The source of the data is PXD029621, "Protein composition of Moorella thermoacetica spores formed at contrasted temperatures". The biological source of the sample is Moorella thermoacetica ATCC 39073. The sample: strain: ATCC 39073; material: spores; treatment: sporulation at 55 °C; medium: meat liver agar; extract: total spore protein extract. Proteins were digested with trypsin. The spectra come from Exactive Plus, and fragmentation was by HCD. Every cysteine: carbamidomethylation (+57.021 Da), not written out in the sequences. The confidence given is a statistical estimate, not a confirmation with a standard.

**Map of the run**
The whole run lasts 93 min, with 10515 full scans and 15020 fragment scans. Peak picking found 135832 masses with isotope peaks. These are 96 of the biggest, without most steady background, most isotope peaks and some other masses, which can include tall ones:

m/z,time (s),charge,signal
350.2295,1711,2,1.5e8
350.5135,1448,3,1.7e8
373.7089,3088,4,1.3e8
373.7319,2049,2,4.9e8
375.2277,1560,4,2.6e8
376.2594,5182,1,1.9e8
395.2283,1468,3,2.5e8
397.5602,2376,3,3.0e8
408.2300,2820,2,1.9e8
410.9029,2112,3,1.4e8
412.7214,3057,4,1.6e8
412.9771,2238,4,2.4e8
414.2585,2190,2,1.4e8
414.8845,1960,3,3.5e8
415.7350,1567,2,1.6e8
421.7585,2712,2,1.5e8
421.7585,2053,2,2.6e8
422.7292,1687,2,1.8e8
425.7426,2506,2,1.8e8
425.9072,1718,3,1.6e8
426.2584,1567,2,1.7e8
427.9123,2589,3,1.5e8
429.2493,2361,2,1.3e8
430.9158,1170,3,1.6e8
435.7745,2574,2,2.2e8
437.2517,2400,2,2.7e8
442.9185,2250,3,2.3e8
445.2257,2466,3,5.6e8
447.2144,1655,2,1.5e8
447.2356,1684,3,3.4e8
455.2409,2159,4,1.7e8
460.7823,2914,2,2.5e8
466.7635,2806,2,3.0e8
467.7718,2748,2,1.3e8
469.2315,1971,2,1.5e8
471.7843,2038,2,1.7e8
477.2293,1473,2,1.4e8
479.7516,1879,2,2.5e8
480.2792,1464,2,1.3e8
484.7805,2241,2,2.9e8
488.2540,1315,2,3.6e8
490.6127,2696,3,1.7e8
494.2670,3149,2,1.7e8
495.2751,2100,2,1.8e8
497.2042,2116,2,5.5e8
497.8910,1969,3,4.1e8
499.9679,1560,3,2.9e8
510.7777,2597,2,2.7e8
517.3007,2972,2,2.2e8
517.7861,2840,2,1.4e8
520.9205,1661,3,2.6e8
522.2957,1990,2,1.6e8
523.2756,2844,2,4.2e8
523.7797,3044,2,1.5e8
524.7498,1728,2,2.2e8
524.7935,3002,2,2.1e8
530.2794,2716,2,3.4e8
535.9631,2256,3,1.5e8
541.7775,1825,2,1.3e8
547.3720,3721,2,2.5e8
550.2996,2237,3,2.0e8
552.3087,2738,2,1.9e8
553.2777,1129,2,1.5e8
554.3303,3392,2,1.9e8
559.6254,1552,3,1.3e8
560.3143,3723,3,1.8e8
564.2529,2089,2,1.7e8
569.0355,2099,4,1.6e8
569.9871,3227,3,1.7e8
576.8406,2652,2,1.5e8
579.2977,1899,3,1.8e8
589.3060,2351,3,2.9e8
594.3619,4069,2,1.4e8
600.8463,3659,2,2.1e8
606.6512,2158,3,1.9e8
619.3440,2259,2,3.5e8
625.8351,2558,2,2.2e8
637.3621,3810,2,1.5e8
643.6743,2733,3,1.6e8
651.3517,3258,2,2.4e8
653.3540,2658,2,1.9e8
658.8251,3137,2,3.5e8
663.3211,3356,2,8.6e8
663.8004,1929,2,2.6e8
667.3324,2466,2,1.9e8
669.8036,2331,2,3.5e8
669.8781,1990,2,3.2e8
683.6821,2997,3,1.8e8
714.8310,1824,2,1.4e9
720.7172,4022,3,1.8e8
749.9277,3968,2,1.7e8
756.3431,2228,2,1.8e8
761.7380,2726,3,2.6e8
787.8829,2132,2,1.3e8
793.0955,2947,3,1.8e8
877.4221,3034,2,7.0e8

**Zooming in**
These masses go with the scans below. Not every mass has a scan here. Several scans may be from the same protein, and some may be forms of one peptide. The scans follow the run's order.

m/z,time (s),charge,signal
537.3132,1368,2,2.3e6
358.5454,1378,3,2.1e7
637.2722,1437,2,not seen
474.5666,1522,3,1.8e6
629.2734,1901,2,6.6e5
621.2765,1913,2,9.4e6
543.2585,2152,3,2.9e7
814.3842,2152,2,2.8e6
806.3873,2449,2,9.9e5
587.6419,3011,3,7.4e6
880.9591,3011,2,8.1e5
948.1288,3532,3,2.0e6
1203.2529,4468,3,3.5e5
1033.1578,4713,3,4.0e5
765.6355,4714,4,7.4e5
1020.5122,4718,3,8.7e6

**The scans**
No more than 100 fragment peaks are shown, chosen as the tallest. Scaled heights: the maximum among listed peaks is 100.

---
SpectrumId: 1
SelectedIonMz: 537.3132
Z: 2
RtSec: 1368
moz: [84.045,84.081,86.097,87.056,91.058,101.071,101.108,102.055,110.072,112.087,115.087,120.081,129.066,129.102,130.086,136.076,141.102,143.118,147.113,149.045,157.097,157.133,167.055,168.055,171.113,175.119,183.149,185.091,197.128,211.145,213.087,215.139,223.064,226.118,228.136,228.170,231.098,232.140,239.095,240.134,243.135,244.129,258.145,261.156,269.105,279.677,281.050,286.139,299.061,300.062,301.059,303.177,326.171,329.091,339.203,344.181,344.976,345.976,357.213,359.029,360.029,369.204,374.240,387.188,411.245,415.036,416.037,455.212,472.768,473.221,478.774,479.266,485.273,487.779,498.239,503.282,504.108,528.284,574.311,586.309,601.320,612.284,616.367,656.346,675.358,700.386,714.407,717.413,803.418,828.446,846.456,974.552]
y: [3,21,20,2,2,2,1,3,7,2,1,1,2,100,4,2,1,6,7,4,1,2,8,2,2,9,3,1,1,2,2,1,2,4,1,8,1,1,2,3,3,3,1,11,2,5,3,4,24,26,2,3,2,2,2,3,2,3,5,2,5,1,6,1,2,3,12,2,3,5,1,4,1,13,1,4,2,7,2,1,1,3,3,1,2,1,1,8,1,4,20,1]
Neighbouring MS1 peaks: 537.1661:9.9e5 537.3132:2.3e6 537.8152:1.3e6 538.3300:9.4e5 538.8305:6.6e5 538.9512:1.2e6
Fragment annotation: imm E-H2O at 84.05 | imm K-NH3 at 84.08 | imm L/I at 86.10 | imm N at 87.06 | imm K at 101.11 | imm E at 102.06 | y1-H2O at 129.10 | y1-NH3 at 130.09 | y1 at 147.11 | b2-NH3 at 211.15 | b2 at 228.17 | y2-NH3 at 244.13 | y2 at 261.16 | internal ETL-H2O at 326.17 | b3-H2O at 339.20 | internal ETL at 344.18 | b3 at 357.21 | y3 at 374.24 | internal ETLE at 473.22 | y8-H2O++ at 478.77 | y8-NH3++ at 479.27 | y4-H2O at 485.27 | y8++ at 487.78 | y4 at 503.28 | y5 at 616.37 | b6 at 700.39 | y6 at 717.41 | y7-H2O at 828.45 | y7 at 846.46 | y8 at 974.55
ID: VKETLEINK 99%
Protein: Xylose isomerase (Moth_2026, Q2RGW7)

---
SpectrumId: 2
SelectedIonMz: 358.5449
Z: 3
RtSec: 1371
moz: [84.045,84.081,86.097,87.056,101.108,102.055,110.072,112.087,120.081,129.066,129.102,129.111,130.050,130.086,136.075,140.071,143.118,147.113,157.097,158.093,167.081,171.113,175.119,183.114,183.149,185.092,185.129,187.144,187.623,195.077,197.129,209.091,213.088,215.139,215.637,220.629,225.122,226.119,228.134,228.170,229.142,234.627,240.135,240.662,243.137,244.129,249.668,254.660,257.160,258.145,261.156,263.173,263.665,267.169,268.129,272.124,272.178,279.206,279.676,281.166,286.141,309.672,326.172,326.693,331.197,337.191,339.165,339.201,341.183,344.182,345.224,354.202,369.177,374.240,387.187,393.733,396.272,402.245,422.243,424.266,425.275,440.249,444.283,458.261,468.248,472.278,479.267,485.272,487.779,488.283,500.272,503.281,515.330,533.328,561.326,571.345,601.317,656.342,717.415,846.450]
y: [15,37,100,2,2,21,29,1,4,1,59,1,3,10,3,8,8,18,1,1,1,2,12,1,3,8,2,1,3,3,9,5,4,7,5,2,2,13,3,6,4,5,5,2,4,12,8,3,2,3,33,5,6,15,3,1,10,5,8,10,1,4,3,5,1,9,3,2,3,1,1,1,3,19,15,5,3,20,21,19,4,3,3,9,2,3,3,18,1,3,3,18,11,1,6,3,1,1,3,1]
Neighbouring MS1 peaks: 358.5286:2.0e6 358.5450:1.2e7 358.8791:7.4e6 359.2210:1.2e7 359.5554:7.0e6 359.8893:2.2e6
The same neutral mass as scan 1, at another charge and at about the same time. The peaks in common include that scan's b2, y1, y2, y3, y4, y6, y7 and y8++.
Fragment annotation: imm E-H2O at 84.05 | imm K-NH3 at 84.08 | imm L/I at 86.10 | imm N at 87.06 | imm K at 101.11 | imm E at 102.06 | y1-H2O at 129.10 | y1-NH3 at 130.09 | y1 at 147.11 | y3++ at 187.62 | b4-H2O++ at 220.63 | b2 at 228.17 | y4-H2O++ at 243.14 | y2-NH3 at 244.13 | y2 at 261.16 | internal ETL-H2O at 326.17 | b3-H2O at 339.20 | internal ETL at 344.18 | y3 at 374.24 | b4-H2O at 440.25 | b4 at 458.26 | internal KETL at 472.28 | y8-NH3++ at 479.27 | y4-H2O at 485.27 | y8++ at 487.78 | y4 at 503.28 | b5 at 571.35 | y6 at 717.42 | y7 at 846.45
ID: VKETLEINK 99%
Protein: Xylose isomerase (Moth_2026, Q2RGW7)
Another precursor seems to contribute: RLPGHLGAVR (3+, m/z 359.22): y1 at 175.12 | y3 at 345.22 | y4 at 402.25 | b4 at 424.27 | y5 at 515.33 | b5 at 561.33

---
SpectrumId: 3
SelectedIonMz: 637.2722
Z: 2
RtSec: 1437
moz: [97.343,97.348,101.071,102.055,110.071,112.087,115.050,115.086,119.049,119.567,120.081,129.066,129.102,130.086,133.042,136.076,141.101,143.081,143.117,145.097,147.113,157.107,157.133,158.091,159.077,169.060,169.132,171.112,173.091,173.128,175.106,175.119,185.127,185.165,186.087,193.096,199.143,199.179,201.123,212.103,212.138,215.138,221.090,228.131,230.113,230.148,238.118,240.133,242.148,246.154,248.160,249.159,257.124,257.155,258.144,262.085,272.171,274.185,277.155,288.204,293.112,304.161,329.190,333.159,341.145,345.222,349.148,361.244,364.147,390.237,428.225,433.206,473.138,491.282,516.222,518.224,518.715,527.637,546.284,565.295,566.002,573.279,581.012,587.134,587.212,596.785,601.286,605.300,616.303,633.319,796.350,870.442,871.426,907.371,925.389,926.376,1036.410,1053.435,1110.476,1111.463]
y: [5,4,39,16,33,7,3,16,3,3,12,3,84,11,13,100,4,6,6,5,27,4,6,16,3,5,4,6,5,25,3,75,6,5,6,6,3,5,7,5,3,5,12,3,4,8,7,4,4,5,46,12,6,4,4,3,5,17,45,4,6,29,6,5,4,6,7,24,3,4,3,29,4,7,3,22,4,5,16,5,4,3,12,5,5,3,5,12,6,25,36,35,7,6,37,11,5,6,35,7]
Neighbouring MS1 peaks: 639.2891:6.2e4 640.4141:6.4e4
Fragment annotation: imm Q at 101.07 | imm E at 102.06 | imm R-NH3 at 112.09 | imm Y at 136.08 | y1-H2O at 157.11 | y1-NH3 at 158.09 | y1 at 175.12 | a2 at 193.10 | b2 at 221.09 | y2 at 304.16 | b3 at 349.15 | y3 at 433.21 | y8-H2O++ at 518.22 | y8-NH3++ at 518.72 | y4 at 546.28 | y5-NH3 at 616.30 | y5 at 633.32 | y6 at 796.35 | y7-H2O at 907.37 | y7 at 925.39 | y8-NH3 at 1036.41 | y8 at 1053.44 | y9 at 1110.48
ID: YGQEM[+31.9898]SIEER 90%
Protein: Xylose isomerase (Moth_2026, Q2RGW7)

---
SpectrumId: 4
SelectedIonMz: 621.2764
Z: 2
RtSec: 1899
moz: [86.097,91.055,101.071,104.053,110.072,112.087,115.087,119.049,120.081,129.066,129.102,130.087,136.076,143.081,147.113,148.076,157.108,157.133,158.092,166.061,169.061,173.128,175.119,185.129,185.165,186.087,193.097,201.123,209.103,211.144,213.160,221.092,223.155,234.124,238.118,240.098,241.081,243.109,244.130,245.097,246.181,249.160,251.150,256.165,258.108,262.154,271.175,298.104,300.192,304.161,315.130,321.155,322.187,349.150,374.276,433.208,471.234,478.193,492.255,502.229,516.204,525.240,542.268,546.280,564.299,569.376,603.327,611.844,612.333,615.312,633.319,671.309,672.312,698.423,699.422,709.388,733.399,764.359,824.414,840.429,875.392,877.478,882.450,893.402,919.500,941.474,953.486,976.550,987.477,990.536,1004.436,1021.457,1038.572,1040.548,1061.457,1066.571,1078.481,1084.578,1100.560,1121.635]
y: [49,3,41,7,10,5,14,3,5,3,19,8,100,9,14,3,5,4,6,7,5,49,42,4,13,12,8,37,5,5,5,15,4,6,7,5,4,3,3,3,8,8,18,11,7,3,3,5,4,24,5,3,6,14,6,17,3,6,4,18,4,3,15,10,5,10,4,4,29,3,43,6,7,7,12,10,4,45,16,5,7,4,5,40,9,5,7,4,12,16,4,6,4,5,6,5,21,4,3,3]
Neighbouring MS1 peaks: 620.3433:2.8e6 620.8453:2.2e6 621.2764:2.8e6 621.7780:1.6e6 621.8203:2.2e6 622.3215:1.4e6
Compared with scan 3, the neutral mass is about 31.99 Da lighter. The peaks in common include scan 3's b2, b3, y1, y2 and y5. Shifted by that mass: scan 3's y6 to 764.36, y7 to 893.40, y8 to 1021.46, y9 to 1078.48.
Fragment annotation: imm L/I at 86.10 | imm Q at 101.07 | imm M at 104.05 | imm R-NH3 at 112.09 | imm Y at 136.08 | y1-H2O at 157.11 | y1-NH3 at 158.09 | internal SI-CO at 173.13 | y1 at 175.12 | internal GQ at 186.09 | a2 at 193.10 | internal SI at 201.12 | b2 at 221.09 | internal QE-H2O at 240.10 | internal QE at 258.11 | y2 at 304.16 | internal GQE at 315.13 | a3 at 321.16 | b3 at 349.15 | b4 at 478.19 | y8-H2O++ at 502.23 | y5-H2O at 615.31 | y5 at 633.32 | y6 at 764.36 | y7-H2O at 875.39 | y7 at 893.40 | y8-NH3 at 1004.44 | y8 at 1021.46 | y9-NH3 at 1061.46 | y9 at 1078.48
ID: YGQEMSIEER 99%
Protein: Xylose isomerase (Moth_2026, Q2RGW7)
Another precursor seems to contribute: AALYDYGDKVK (2+, m/z 621.82): b2 at 143.08 | y1 at 147.11 | y2 at 246.18 | b3 at 256.17 | y3 at 374.28 | y6 at 709.39 | y7 at 824.41 | y8 at 987.48 | y9 at 1100.56

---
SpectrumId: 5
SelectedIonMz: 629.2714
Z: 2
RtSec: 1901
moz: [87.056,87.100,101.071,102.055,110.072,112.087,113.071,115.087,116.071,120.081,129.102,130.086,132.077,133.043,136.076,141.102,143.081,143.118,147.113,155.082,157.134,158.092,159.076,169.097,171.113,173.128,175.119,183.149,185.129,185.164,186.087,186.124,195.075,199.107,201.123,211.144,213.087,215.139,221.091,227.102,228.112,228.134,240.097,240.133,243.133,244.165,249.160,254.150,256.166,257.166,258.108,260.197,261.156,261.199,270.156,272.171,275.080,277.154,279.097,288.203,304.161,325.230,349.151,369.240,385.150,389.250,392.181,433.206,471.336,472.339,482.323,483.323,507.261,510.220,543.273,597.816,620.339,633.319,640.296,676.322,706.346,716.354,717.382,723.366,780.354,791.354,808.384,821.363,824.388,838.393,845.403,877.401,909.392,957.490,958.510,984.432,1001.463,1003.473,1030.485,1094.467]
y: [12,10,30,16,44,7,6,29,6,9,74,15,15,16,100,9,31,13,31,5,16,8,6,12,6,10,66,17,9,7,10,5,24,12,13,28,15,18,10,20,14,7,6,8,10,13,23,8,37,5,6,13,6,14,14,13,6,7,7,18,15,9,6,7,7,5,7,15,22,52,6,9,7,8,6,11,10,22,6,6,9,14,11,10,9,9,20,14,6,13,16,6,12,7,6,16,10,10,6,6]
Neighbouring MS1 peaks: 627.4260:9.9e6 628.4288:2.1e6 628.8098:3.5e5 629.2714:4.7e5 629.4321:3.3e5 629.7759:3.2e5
Against scan 4, this peptide measures about 15.99 Da heavier. Recurring here: scan 4's b2, b3, y1, y2 and y5. Shifted by that mass: scan 4's y6 to 780.35, y7 to 909.39, y9 to 1094.47.
Fragment annotation: imm Q at 101.07 | imm E at 102.06 | imm R-NH3 at 112.09 | imm Y at 136.08 | y1-NH3 at 158.09 | y1 at 175.12 | b2 at 221.09 | y2 at 304.16 | b3 at 349.15 | y3 at 433.21 | y8-H2O++ at 510.22 | y5 at 633.32 | y6-CH4SO at 716.35 | y6 at 780.35 | y7-CH4SO at 845.40 | y7 at 909.39 | y9-CH4SO at 1030.49 | y9 at 1094.47
ID: YGQEM[+15.9949]SIEER 99%
Protein: Xylose isomerase (Moth_2026, Q2RGW7)

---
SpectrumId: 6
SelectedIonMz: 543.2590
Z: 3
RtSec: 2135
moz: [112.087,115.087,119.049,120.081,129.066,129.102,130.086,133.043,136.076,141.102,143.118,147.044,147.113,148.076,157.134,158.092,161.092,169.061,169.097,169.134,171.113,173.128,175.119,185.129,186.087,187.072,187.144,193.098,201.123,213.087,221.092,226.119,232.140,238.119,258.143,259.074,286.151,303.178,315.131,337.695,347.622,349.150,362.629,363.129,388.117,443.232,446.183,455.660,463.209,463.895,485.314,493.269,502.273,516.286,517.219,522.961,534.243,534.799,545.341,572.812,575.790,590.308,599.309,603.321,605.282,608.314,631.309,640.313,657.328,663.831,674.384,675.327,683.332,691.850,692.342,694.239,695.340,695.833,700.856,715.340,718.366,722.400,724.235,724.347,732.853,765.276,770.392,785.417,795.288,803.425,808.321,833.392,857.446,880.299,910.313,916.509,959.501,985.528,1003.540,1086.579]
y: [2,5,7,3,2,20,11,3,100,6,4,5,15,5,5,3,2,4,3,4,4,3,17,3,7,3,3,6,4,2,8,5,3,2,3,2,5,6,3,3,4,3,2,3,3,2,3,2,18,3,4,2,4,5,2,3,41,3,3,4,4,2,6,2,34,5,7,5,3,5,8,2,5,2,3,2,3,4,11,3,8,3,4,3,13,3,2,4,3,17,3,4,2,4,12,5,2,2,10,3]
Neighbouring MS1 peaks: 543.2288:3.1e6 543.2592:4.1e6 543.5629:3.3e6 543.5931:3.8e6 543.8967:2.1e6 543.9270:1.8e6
Relative to scan 5, this peptide measures about 370.23 Da heavier. Recurring here: that scan's b2 and b3. Moved by the same mass: scan 5's y1 to 545.34 (y4 here), y2 to 674.38 (y5 here), y3 to 803.43 (y6 here), y5 to 1003.54 (y8 here).
Fragment annotation: imm R-NH3 at 112.09 | y1-H2O at 129.10 | y1-NH3 at 130.09 | imm Y at 136.08 | y1 at 147.11 | a2 at 193.10 | b2 at 221.09 | y2-H2O at 258.14 | internal GQE at 315.13 | y5++ at 337.70 | b3 at 349.15 | y8-H2O++ at 493.27 | y8++ at 502.27 | y4 at 545.34 | y9++ at 575.79 | y10-CH4SO++ at 608.31 | y10-H2O++ at 631.31 | y10++ at 640.31 | y5 at 674.38 | y11-H2O++ at 695.34 | y11-NH3++ at 695.83 | y12-CH4SO++ at 700.86 | y12-NH3++ at 724.35 | y12++ at 732.85 | y6-H2O at 785.42 | y6 at 803.43 | b7-NH3 at 808.32 | y7 at 916.51 | y8-H2O at 985.53 | y8 at 1003.54 | y9-CH4SO at 1086.58
ID: YGQEM[+15.9949]SIEERLEK 99%
Protein: Xylose isomerase (Moth_2026, Q2RGW7)

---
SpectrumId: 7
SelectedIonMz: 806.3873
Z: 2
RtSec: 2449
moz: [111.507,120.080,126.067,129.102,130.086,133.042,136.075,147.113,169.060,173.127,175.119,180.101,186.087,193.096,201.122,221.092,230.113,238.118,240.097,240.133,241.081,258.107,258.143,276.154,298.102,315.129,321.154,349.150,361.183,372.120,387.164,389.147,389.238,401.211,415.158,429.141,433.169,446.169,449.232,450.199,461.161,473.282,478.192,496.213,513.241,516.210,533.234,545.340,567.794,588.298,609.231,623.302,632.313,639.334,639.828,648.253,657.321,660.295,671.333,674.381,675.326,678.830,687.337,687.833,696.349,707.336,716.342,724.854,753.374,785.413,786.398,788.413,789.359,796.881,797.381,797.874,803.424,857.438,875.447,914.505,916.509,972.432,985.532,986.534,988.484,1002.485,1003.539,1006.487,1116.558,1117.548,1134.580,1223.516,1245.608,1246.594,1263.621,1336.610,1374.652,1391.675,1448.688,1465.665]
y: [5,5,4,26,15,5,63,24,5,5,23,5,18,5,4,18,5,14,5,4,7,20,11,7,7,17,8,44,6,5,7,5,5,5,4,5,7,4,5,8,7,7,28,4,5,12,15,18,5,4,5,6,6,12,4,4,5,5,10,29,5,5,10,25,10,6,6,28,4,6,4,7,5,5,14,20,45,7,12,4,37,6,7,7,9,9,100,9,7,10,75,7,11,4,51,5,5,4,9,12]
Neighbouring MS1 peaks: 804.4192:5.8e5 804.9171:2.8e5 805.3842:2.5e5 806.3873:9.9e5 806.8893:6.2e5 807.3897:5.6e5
Relative to scan 6, the neutral mass is about 16.00 Da lighter. Shared peaks include scan 6's b2, b3, y1, y4, y5, y6, y7 and y8. Shifted by that mass, divided by the ion's charge: that scan's y9++ to 567.79, y10++ to 632.31, y12++ to 724.85.
Fragment annotation: y1-H2O at 129.10 | y1-NH3 at 130.09 | imm Y at 136.08 | y1 at 147.11 | internal SI-CO at 173.13 | internal GQ at 186.09 | a2 at 193.10 | internal SI at 201.12 | b2 at 221.09 | internal QE-CO at 230.11 | internal QE-H2O at 240.10 | internal QE at 258.11 | y2-H2O at 258.14 | y2 at 276.15 | internal GQE at 315.13 | a3 at 321.15 | b3 at 349.15 | internal QEM at 389.15 | y3 at 389.24 | internal GQEM at 446.17 | a4 at 450.20 | b4-NH3 at 461.16 | b4 at 478.19 | y4 at 545.34 | y9++ at 567.79 | b5 at 609.23 | y10++ at 632.31 | b11-NH3++ at 660.30 | y5 at 674.38 | y11-H2O++ at 687.34 | y11-NH3++ at 687.83 | y11++ at 696.35 | y12-NH3++ at 716.34 | y12++ at 724.85 | y6-H2O at 785.41 | y6-NH3 at 786.40 | precursor-H2O++ at 797.38 | precursor-NH3++ at 797.87 | y6 at 803.42 | y7 at 916.51 | y8-H2O at 985.53 | y8-H2O isotope at 986.53 | y8 at 1003.54 | y9-NH3 at 1117.55 | y9 at 1134.58 | y10-H2O at 1245.61 | y10-NH3 at 1246.59 | y10 at 1263.62 | b11 at 1336.61 | y11-NH3 at 1374.65 | y11 at 1391.68 | y12 at 1448.69 | b12 at 1465.67
ID: YGQEMSIEERLEK 99%
Protein: Xylose isomerase (Moth_2026, Q2RGW7)

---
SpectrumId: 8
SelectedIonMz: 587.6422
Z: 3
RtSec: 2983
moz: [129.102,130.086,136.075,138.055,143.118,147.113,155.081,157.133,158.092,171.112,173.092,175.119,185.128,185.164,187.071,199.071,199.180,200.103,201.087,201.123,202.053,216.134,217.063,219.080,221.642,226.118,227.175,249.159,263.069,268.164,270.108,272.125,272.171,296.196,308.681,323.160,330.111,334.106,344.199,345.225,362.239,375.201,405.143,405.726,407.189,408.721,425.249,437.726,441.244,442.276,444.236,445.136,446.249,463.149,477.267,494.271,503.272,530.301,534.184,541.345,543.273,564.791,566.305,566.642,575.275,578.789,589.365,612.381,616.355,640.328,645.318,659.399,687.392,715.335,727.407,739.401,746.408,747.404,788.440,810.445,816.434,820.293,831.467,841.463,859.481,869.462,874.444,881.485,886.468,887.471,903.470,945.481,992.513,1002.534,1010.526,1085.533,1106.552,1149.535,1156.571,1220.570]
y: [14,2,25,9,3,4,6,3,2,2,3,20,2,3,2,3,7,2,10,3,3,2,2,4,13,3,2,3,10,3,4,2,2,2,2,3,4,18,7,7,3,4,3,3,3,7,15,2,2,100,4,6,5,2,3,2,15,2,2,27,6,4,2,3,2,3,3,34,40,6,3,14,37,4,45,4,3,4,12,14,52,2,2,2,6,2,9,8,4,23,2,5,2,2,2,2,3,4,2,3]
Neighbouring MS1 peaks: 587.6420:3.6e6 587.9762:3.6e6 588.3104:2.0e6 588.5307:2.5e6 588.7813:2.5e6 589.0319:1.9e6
Fragment annotation: internal GL-CO at 143.12 | internal PG at 155.08 | internal LA-CO at 157.13 | y1-NH3 at 158.09 | internal GL at 171.11 | internal AE-CO at 173.09 | y1 at 175.12 | internal LA at 185.13 | internal DA at 187.07 | internal AAG at 200.10 | internal AE at 201.09 | internal AM[+15.9949] at 219.08 | y4++ at 221.64 | internal M[+15.9949]D at 263.07 | internal AVP at 268.16 | internal AEA at 272.13 | b6++ at 308.68 | internal AM[+15.9949]D at 334.11 | b7++ at 344.20 | y3 at 345.23 | internal AM[+15.9949]DA at 405.14 | y8-CH4SO++ at 405.73 | b8++ at 408.72 | y4-NH3 at 425.25 | y8++ at 437.73 | y4 at 442.28 | b9++ at 444.24 | b4 at 446.25 | internal EAM[+15.9949]D at 463.15 | b5 at 503.27 | y5 at 541.35 | precursor-CH4SO+++ at 566.31 | precursor-CH4SO+++ isotope at 566.64 | b11++ at 575.28 | y6 at 612.38 | b6 at 616.36 | a7 at 659.40 | b7 at 687.39 | y7 at 727.41 | a8 at 788.44 | y8-CH4SO at 810.45 | b8 at 816.43 | a9 at 859.48 | b9-H2O at 869.46 | y8 at 874.44 | y9-CH4SO at 881.49 | b9 at 887.47 | y9 at 945.48 | y10-CH4SO at 1010.53 | b11-CH4SO at 1085.53 | b11 at 1149.54 | b12-CH4SO at 1156.57 | b12 at 1220.57
ID: RFAAGLAEAM[+15.9949]DAVPGIR 99%
Protein: Xylose isomerase (Moth_2026, Q2RGW7)

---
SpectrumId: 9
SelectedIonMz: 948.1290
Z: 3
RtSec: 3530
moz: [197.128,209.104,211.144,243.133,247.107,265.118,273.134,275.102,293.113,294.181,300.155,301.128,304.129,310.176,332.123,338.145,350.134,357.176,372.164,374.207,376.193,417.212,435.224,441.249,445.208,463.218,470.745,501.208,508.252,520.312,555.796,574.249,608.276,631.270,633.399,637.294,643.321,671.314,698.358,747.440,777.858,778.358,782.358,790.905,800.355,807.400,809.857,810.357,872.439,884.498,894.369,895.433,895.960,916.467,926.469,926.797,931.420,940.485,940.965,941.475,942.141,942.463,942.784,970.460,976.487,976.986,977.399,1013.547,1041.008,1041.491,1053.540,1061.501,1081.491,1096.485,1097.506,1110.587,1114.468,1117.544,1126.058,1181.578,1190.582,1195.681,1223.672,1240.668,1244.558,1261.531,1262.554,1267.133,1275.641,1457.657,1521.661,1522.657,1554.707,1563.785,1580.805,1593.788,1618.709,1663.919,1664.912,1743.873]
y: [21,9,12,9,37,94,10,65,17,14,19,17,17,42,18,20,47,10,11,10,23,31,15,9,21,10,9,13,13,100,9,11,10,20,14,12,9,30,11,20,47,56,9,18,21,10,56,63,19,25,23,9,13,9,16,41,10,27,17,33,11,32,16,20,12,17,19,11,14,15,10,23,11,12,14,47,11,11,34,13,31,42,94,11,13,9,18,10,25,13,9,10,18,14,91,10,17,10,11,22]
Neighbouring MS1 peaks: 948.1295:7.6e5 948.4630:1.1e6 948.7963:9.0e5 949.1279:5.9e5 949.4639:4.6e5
Fragment annotation: internal AH at 209.10 | internal LP at 211.14 | internal LE at 243.13 | a2 at 265.12 | internal HY-CO at 273.13 | b2-H2O at 275.10 | b2 at 293.11 | internal GLE at 300.16 | internal HY at 301.13 | y2 at 310.18 | b3-H2O at 332.12 | internal EAH at 338.15 | b3 at 350.13 | internal NEI at 357.18 | internal AHY at 372.16 | internal PLY at 374.21 | a4 at 435.22 | b4-H2O at 445.21 | b4 at 463.22 | internal EAHY at 501.21 | y4 at 520.31 | b5-H2O at 574.25 | b6-H2O at 631.27 | y5 at 633.40 | b12-H2O++ at 671.31 | y6 at 747.44 | y13++ at 790.91 | y14++ at 872.44 | y7 at 884.50 | y15++ at 940.97 | y15++ isotope at 941.48 | y16++ at 976.49 | y16++ isotope at 976.99 | y8 at 1013.55 | y17++ at 1041.01 | b10-H2O at 1081.49 | b19-H2O++ at 1096.49 | y19-NH3++ at 1117.54 | y19++ at 1126.06 | y20-H2O++ at 1181.58 | y20++ at 1190.58 | y10 at 1240.67 | b11-H2O at 1244.56 | y22++ at 1275.64 | y13-NH3 at 1563.79 | y13 at 1580.81 | y14 at 1743.87
ID: EYGLEGIEAHYPNEINEHNLPLYK 99%
Protein: Xylose isomerase (Moth_2026, Q2RGW7)

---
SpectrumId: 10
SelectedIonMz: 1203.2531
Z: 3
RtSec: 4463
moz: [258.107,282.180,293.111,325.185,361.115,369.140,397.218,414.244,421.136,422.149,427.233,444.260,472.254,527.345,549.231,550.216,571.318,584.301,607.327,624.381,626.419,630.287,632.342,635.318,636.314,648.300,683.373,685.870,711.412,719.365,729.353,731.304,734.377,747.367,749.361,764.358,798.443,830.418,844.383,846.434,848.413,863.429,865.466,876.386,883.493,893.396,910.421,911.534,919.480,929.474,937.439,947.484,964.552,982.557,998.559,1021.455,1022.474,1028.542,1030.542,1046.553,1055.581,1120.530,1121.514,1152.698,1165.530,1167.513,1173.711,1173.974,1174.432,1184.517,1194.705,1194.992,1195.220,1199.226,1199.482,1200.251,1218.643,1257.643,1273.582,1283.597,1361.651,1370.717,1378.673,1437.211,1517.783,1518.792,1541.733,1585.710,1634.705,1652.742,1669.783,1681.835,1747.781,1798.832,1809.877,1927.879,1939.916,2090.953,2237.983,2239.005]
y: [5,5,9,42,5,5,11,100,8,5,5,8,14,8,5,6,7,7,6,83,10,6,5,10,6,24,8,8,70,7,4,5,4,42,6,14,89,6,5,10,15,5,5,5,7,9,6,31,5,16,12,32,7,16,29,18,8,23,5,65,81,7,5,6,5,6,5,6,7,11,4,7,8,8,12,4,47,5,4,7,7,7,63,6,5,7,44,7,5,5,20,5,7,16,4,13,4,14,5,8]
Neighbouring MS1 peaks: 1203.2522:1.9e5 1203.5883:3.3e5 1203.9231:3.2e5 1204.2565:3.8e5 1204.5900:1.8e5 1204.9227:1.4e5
Fragment annotation: internal EQ at 258.11 | internal LPA at 282.18 | internal YE at 293.11 | internal PNL at 325.19 | y4-NH3 at 397.22 | y4 at 414.24 | b4 at 421.14 | internal PNLF at 472.25 | b5 at 549.23 | internal YEEQ at 550.22 | b6-CH4SO at 584.30 | y6 at 624.38 | b6-H2O at 630.29 | internal PNLFY at 635.32 | b6 at 648.30 | b7-CH4SO at 683.37 | b13++ at 685.87 | y7 at 711.41 | b7-H2O at 729.35 | b7 at 747.37 | internal PNLFYE at 764.36 | y8 at 798.44 | b8 at 848.41 | y9 at 911.53 | b9-H2O at 929.47 | b9 at 947.48 | b10-CH4SO at 982.56 | y10 at 998.56 | b10-H2O at 1028.54 | b10 at 1046.55 | y11 at 1055.58 | y12 at 1218.64 | b12 at 1257.64 | y13-NH3 at 1361.65 | b13 at 1370.72 | y13 at 1378.67 | b14 at 1517.78 | b14 isotope at 1518.79 | y14 at 1541.73 | y15 at 1669.78 | y16 at 1798.83 | y17 at 1927.88 | y18 at 2090.95
ID: DTGM[+15.9949]KVVTVVPNLFYEEQYCYGSLSSPLPAAR 99%
Protein: Xylose isomerase (Moth_2026, Q2RGW7)

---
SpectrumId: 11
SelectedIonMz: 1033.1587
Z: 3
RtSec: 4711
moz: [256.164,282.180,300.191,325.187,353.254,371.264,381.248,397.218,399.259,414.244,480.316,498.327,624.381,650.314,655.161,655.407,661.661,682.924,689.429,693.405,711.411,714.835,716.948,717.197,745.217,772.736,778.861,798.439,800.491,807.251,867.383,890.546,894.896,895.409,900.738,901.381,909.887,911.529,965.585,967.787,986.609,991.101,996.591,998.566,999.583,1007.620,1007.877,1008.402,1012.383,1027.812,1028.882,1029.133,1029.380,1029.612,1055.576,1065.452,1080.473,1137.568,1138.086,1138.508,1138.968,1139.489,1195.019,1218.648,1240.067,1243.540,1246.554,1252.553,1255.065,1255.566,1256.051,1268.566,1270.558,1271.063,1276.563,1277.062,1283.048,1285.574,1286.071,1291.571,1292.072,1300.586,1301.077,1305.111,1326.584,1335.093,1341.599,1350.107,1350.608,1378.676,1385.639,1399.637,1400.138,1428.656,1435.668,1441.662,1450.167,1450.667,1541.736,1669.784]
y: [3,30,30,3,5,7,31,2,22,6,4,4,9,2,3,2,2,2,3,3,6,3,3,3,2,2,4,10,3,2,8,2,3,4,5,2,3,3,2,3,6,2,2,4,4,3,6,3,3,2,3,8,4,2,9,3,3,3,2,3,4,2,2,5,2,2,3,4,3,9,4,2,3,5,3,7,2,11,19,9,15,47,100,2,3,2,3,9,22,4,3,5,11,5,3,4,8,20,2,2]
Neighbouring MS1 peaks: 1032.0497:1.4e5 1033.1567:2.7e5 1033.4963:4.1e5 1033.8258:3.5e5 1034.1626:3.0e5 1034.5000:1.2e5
Against scan 10, the neutral mass is about 510.28 Da lighter. The peaks in common include that scan's y8, y9, y10, y11, y12, y13, y14 and y15.
Fragment annotation: b3-H2O at 282.18 | b3 at 300.19 | internal PNL at 325.19 | a4 at 371.26 | b4-H2O at 381.25 | y4-NH3 at 397.22 | b4 at 399.26 | y4 at 414.24 | b5-H2O at 480.32 | b5 at 498.33 | y6 at 624.38 | y7-H2O at 693.41 | y7 at 711.41 | y8 at 798.44 | y16-H2O++ at 909.89 | y9 at 911.53 | y10 at 998.57 | y11 at 1055.58 | y20++ at 1195.02 | y12 at 1218.65 | y21-NH3++ at 1243.54 | y22-H2O++ at 1291.57 | y22-NH3++ at 1292.07 | y22++ at 1300.59 | y22++ isotope at 1301.08 | y23-NH3++ at 1341.60 | y23++ at 1350.11 | y23++ isotope at 1350.61 | y13 at 1378.68 | y24++ at 1399.64 | y24++ isotope at 1400.14 | b12 at 1428.66 | y25-NH3++ at 1441.66 | y25++ at 1450.17 | y25++ isotope at 1450.67 | y14 at 1541.74 | y15 at 1669.78
ID: VVTVVPNLFYEEQYCYGSLSSPLPAAR plus a calcium ion in place of two protons (+37.947 Da), site not determined 90%
Protein: Xylose isomerase (Moth_2026, Q2RGW7)

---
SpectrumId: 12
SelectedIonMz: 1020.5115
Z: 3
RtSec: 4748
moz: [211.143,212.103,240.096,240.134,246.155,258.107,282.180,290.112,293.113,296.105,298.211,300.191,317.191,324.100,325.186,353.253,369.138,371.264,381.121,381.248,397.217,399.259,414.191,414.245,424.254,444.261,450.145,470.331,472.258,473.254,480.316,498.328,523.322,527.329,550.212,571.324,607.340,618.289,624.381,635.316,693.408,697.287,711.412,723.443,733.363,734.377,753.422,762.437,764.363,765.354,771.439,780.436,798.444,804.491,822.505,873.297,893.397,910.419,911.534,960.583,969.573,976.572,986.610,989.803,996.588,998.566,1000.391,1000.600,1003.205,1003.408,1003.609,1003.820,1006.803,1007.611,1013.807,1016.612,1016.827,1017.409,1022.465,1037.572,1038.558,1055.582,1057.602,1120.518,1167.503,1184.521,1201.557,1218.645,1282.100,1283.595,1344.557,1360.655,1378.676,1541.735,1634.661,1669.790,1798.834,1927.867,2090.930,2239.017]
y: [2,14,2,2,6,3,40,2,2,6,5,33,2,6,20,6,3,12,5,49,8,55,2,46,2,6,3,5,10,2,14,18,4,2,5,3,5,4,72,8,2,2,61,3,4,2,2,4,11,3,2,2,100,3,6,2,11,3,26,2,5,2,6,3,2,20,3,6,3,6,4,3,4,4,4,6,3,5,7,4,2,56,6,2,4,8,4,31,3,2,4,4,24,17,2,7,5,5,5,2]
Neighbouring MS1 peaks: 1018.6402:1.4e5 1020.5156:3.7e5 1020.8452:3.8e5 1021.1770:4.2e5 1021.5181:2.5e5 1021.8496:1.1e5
Relative to scan 11, this peptide measures about 37.94 Da lighter. Shared peaks include scan 11's y8, y9, y10, y11, y12, y13, y14 and y15.
Fragment annotation: internal PL at 211.14 | internal PN at 212.10 | internal EQ-H2O at 240.10 | internal PAA at 240.13 | y2 at 246.16 | internal EQ at 258.11 | b3-H2O at 282.18 | internal YE at 293.11 | internal YC-CO at 296.11 | b3 at 300.19 | y3 at 317.19 | internal YC at 324.10 | internal PNL at 325.19 | a4 at 371.26 | internal CYG at 381.12 | b4-H2O at 381.25 | y4-NH3 at 397.22 | b4 at 399.26 | y4 at 414.25 | internal VPNL at 424.25 | a5 at 470.33 | b5-H2O at 480.32 | b5 at 498.33 | y5 at 527.33 | internal YEEQ at 550.21 | y6 at 624.38 | internal PNLFY at 635.32 | y7-H2O at 693.41 | y7 at 711.41 | internal PNLFYE at 764.36 | y8-H2O at 780.44 | y8 at 798.44 | b8-H2O at 804.49 | b8 at 822.51 | y9 at 911.53 | b9 at 969.57 | y10 at 998.57 | y11-H2O at 1037.57 | y11-NH3 at 1038.56 | y11 at 1055.58 | y12 at 1218.65 | y13-H2O at 1360.66 | y13 at 1378.68 | y14 at 1541.74 | y15 at 1669.79 | y16 at 1798.83 | y17 at 1927.87 | y18 at 2090.93
ID: VVTVVPNLFYEEQYCYGSLSSPLPAAR 99%
Protein: Xylose isomerase (Moth_2026, Q2RGW7)

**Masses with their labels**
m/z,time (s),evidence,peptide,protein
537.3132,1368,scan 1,VKETLEINK,Xylose isomerase (Q2RGW7)
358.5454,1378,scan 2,VKETLEINK,Xylose isomerase (Q2RGW7)
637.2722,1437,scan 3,YGQEM[+31.9898]SIEER,Xylose isomerase (Q2RGW7)
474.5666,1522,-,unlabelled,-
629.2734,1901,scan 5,YGQEM[+15.9949]SIEER,Xylose isomerase (Q2RGW7)
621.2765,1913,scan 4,YGQEMSIEER,Xylose isomerase (Q2RGW7)
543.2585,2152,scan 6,YGQEM[+15.9949]SIEERLEK,Xylose isomerase (Q2RGW7)
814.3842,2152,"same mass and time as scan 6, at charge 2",YGQEM[+15.9949]SIEERLEK,Xylose isomerase (Q2RGW7)
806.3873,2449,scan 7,YGQEMSIEERLEK,Xylose isomerase (Q2RGW7)
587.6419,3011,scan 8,RFAAGLAEAM[+15.9949]DAVPGIR,Xylose isomerase (Q2RGW7)
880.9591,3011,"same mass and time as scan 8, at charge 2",RFAAGLAEAM[+15.9949]DAVPGIR,Xylose isomerase (Q2RGW7)
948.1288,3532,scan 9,EYGLEGIEAHYPNEINEHNLPLYK,Xylose isomerase (Q2RGW7)
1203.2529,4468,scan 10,DTGM[+15.9949]KVVTVVPNLFYEEQYCYGSLSSPLPAAR,Xylose isomerase (Q2RGW7)
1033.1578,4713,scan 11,VVTVVPNLFYEEQYCYGSLSSPLPAAR + a calcium ion in place of two protons (+37.947 Da) (site open),Xylose isomerase (Q2RGW7)
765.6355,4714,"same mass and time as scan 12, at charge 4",VVTVVPNLFYEEQYCYGSLSSPLPAAR,Xylose isomerase (Q2RGW7)
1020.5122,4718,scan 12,VVTVVPNLFYEEQYCYGSLSSPLPAAR,Xylose isomerase (Q2RGW7)

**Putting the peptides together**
- Scans 1, 2, 3, 4, 5, 6, 7, 8, 9, 10, 11 and 12: 7 peptides of Xylose isomerase (Moth_2026, Q2RGW7). These scans cover residues 47-59, 65-88, 93-124, 131-139 and 169-185 of its 380 residues.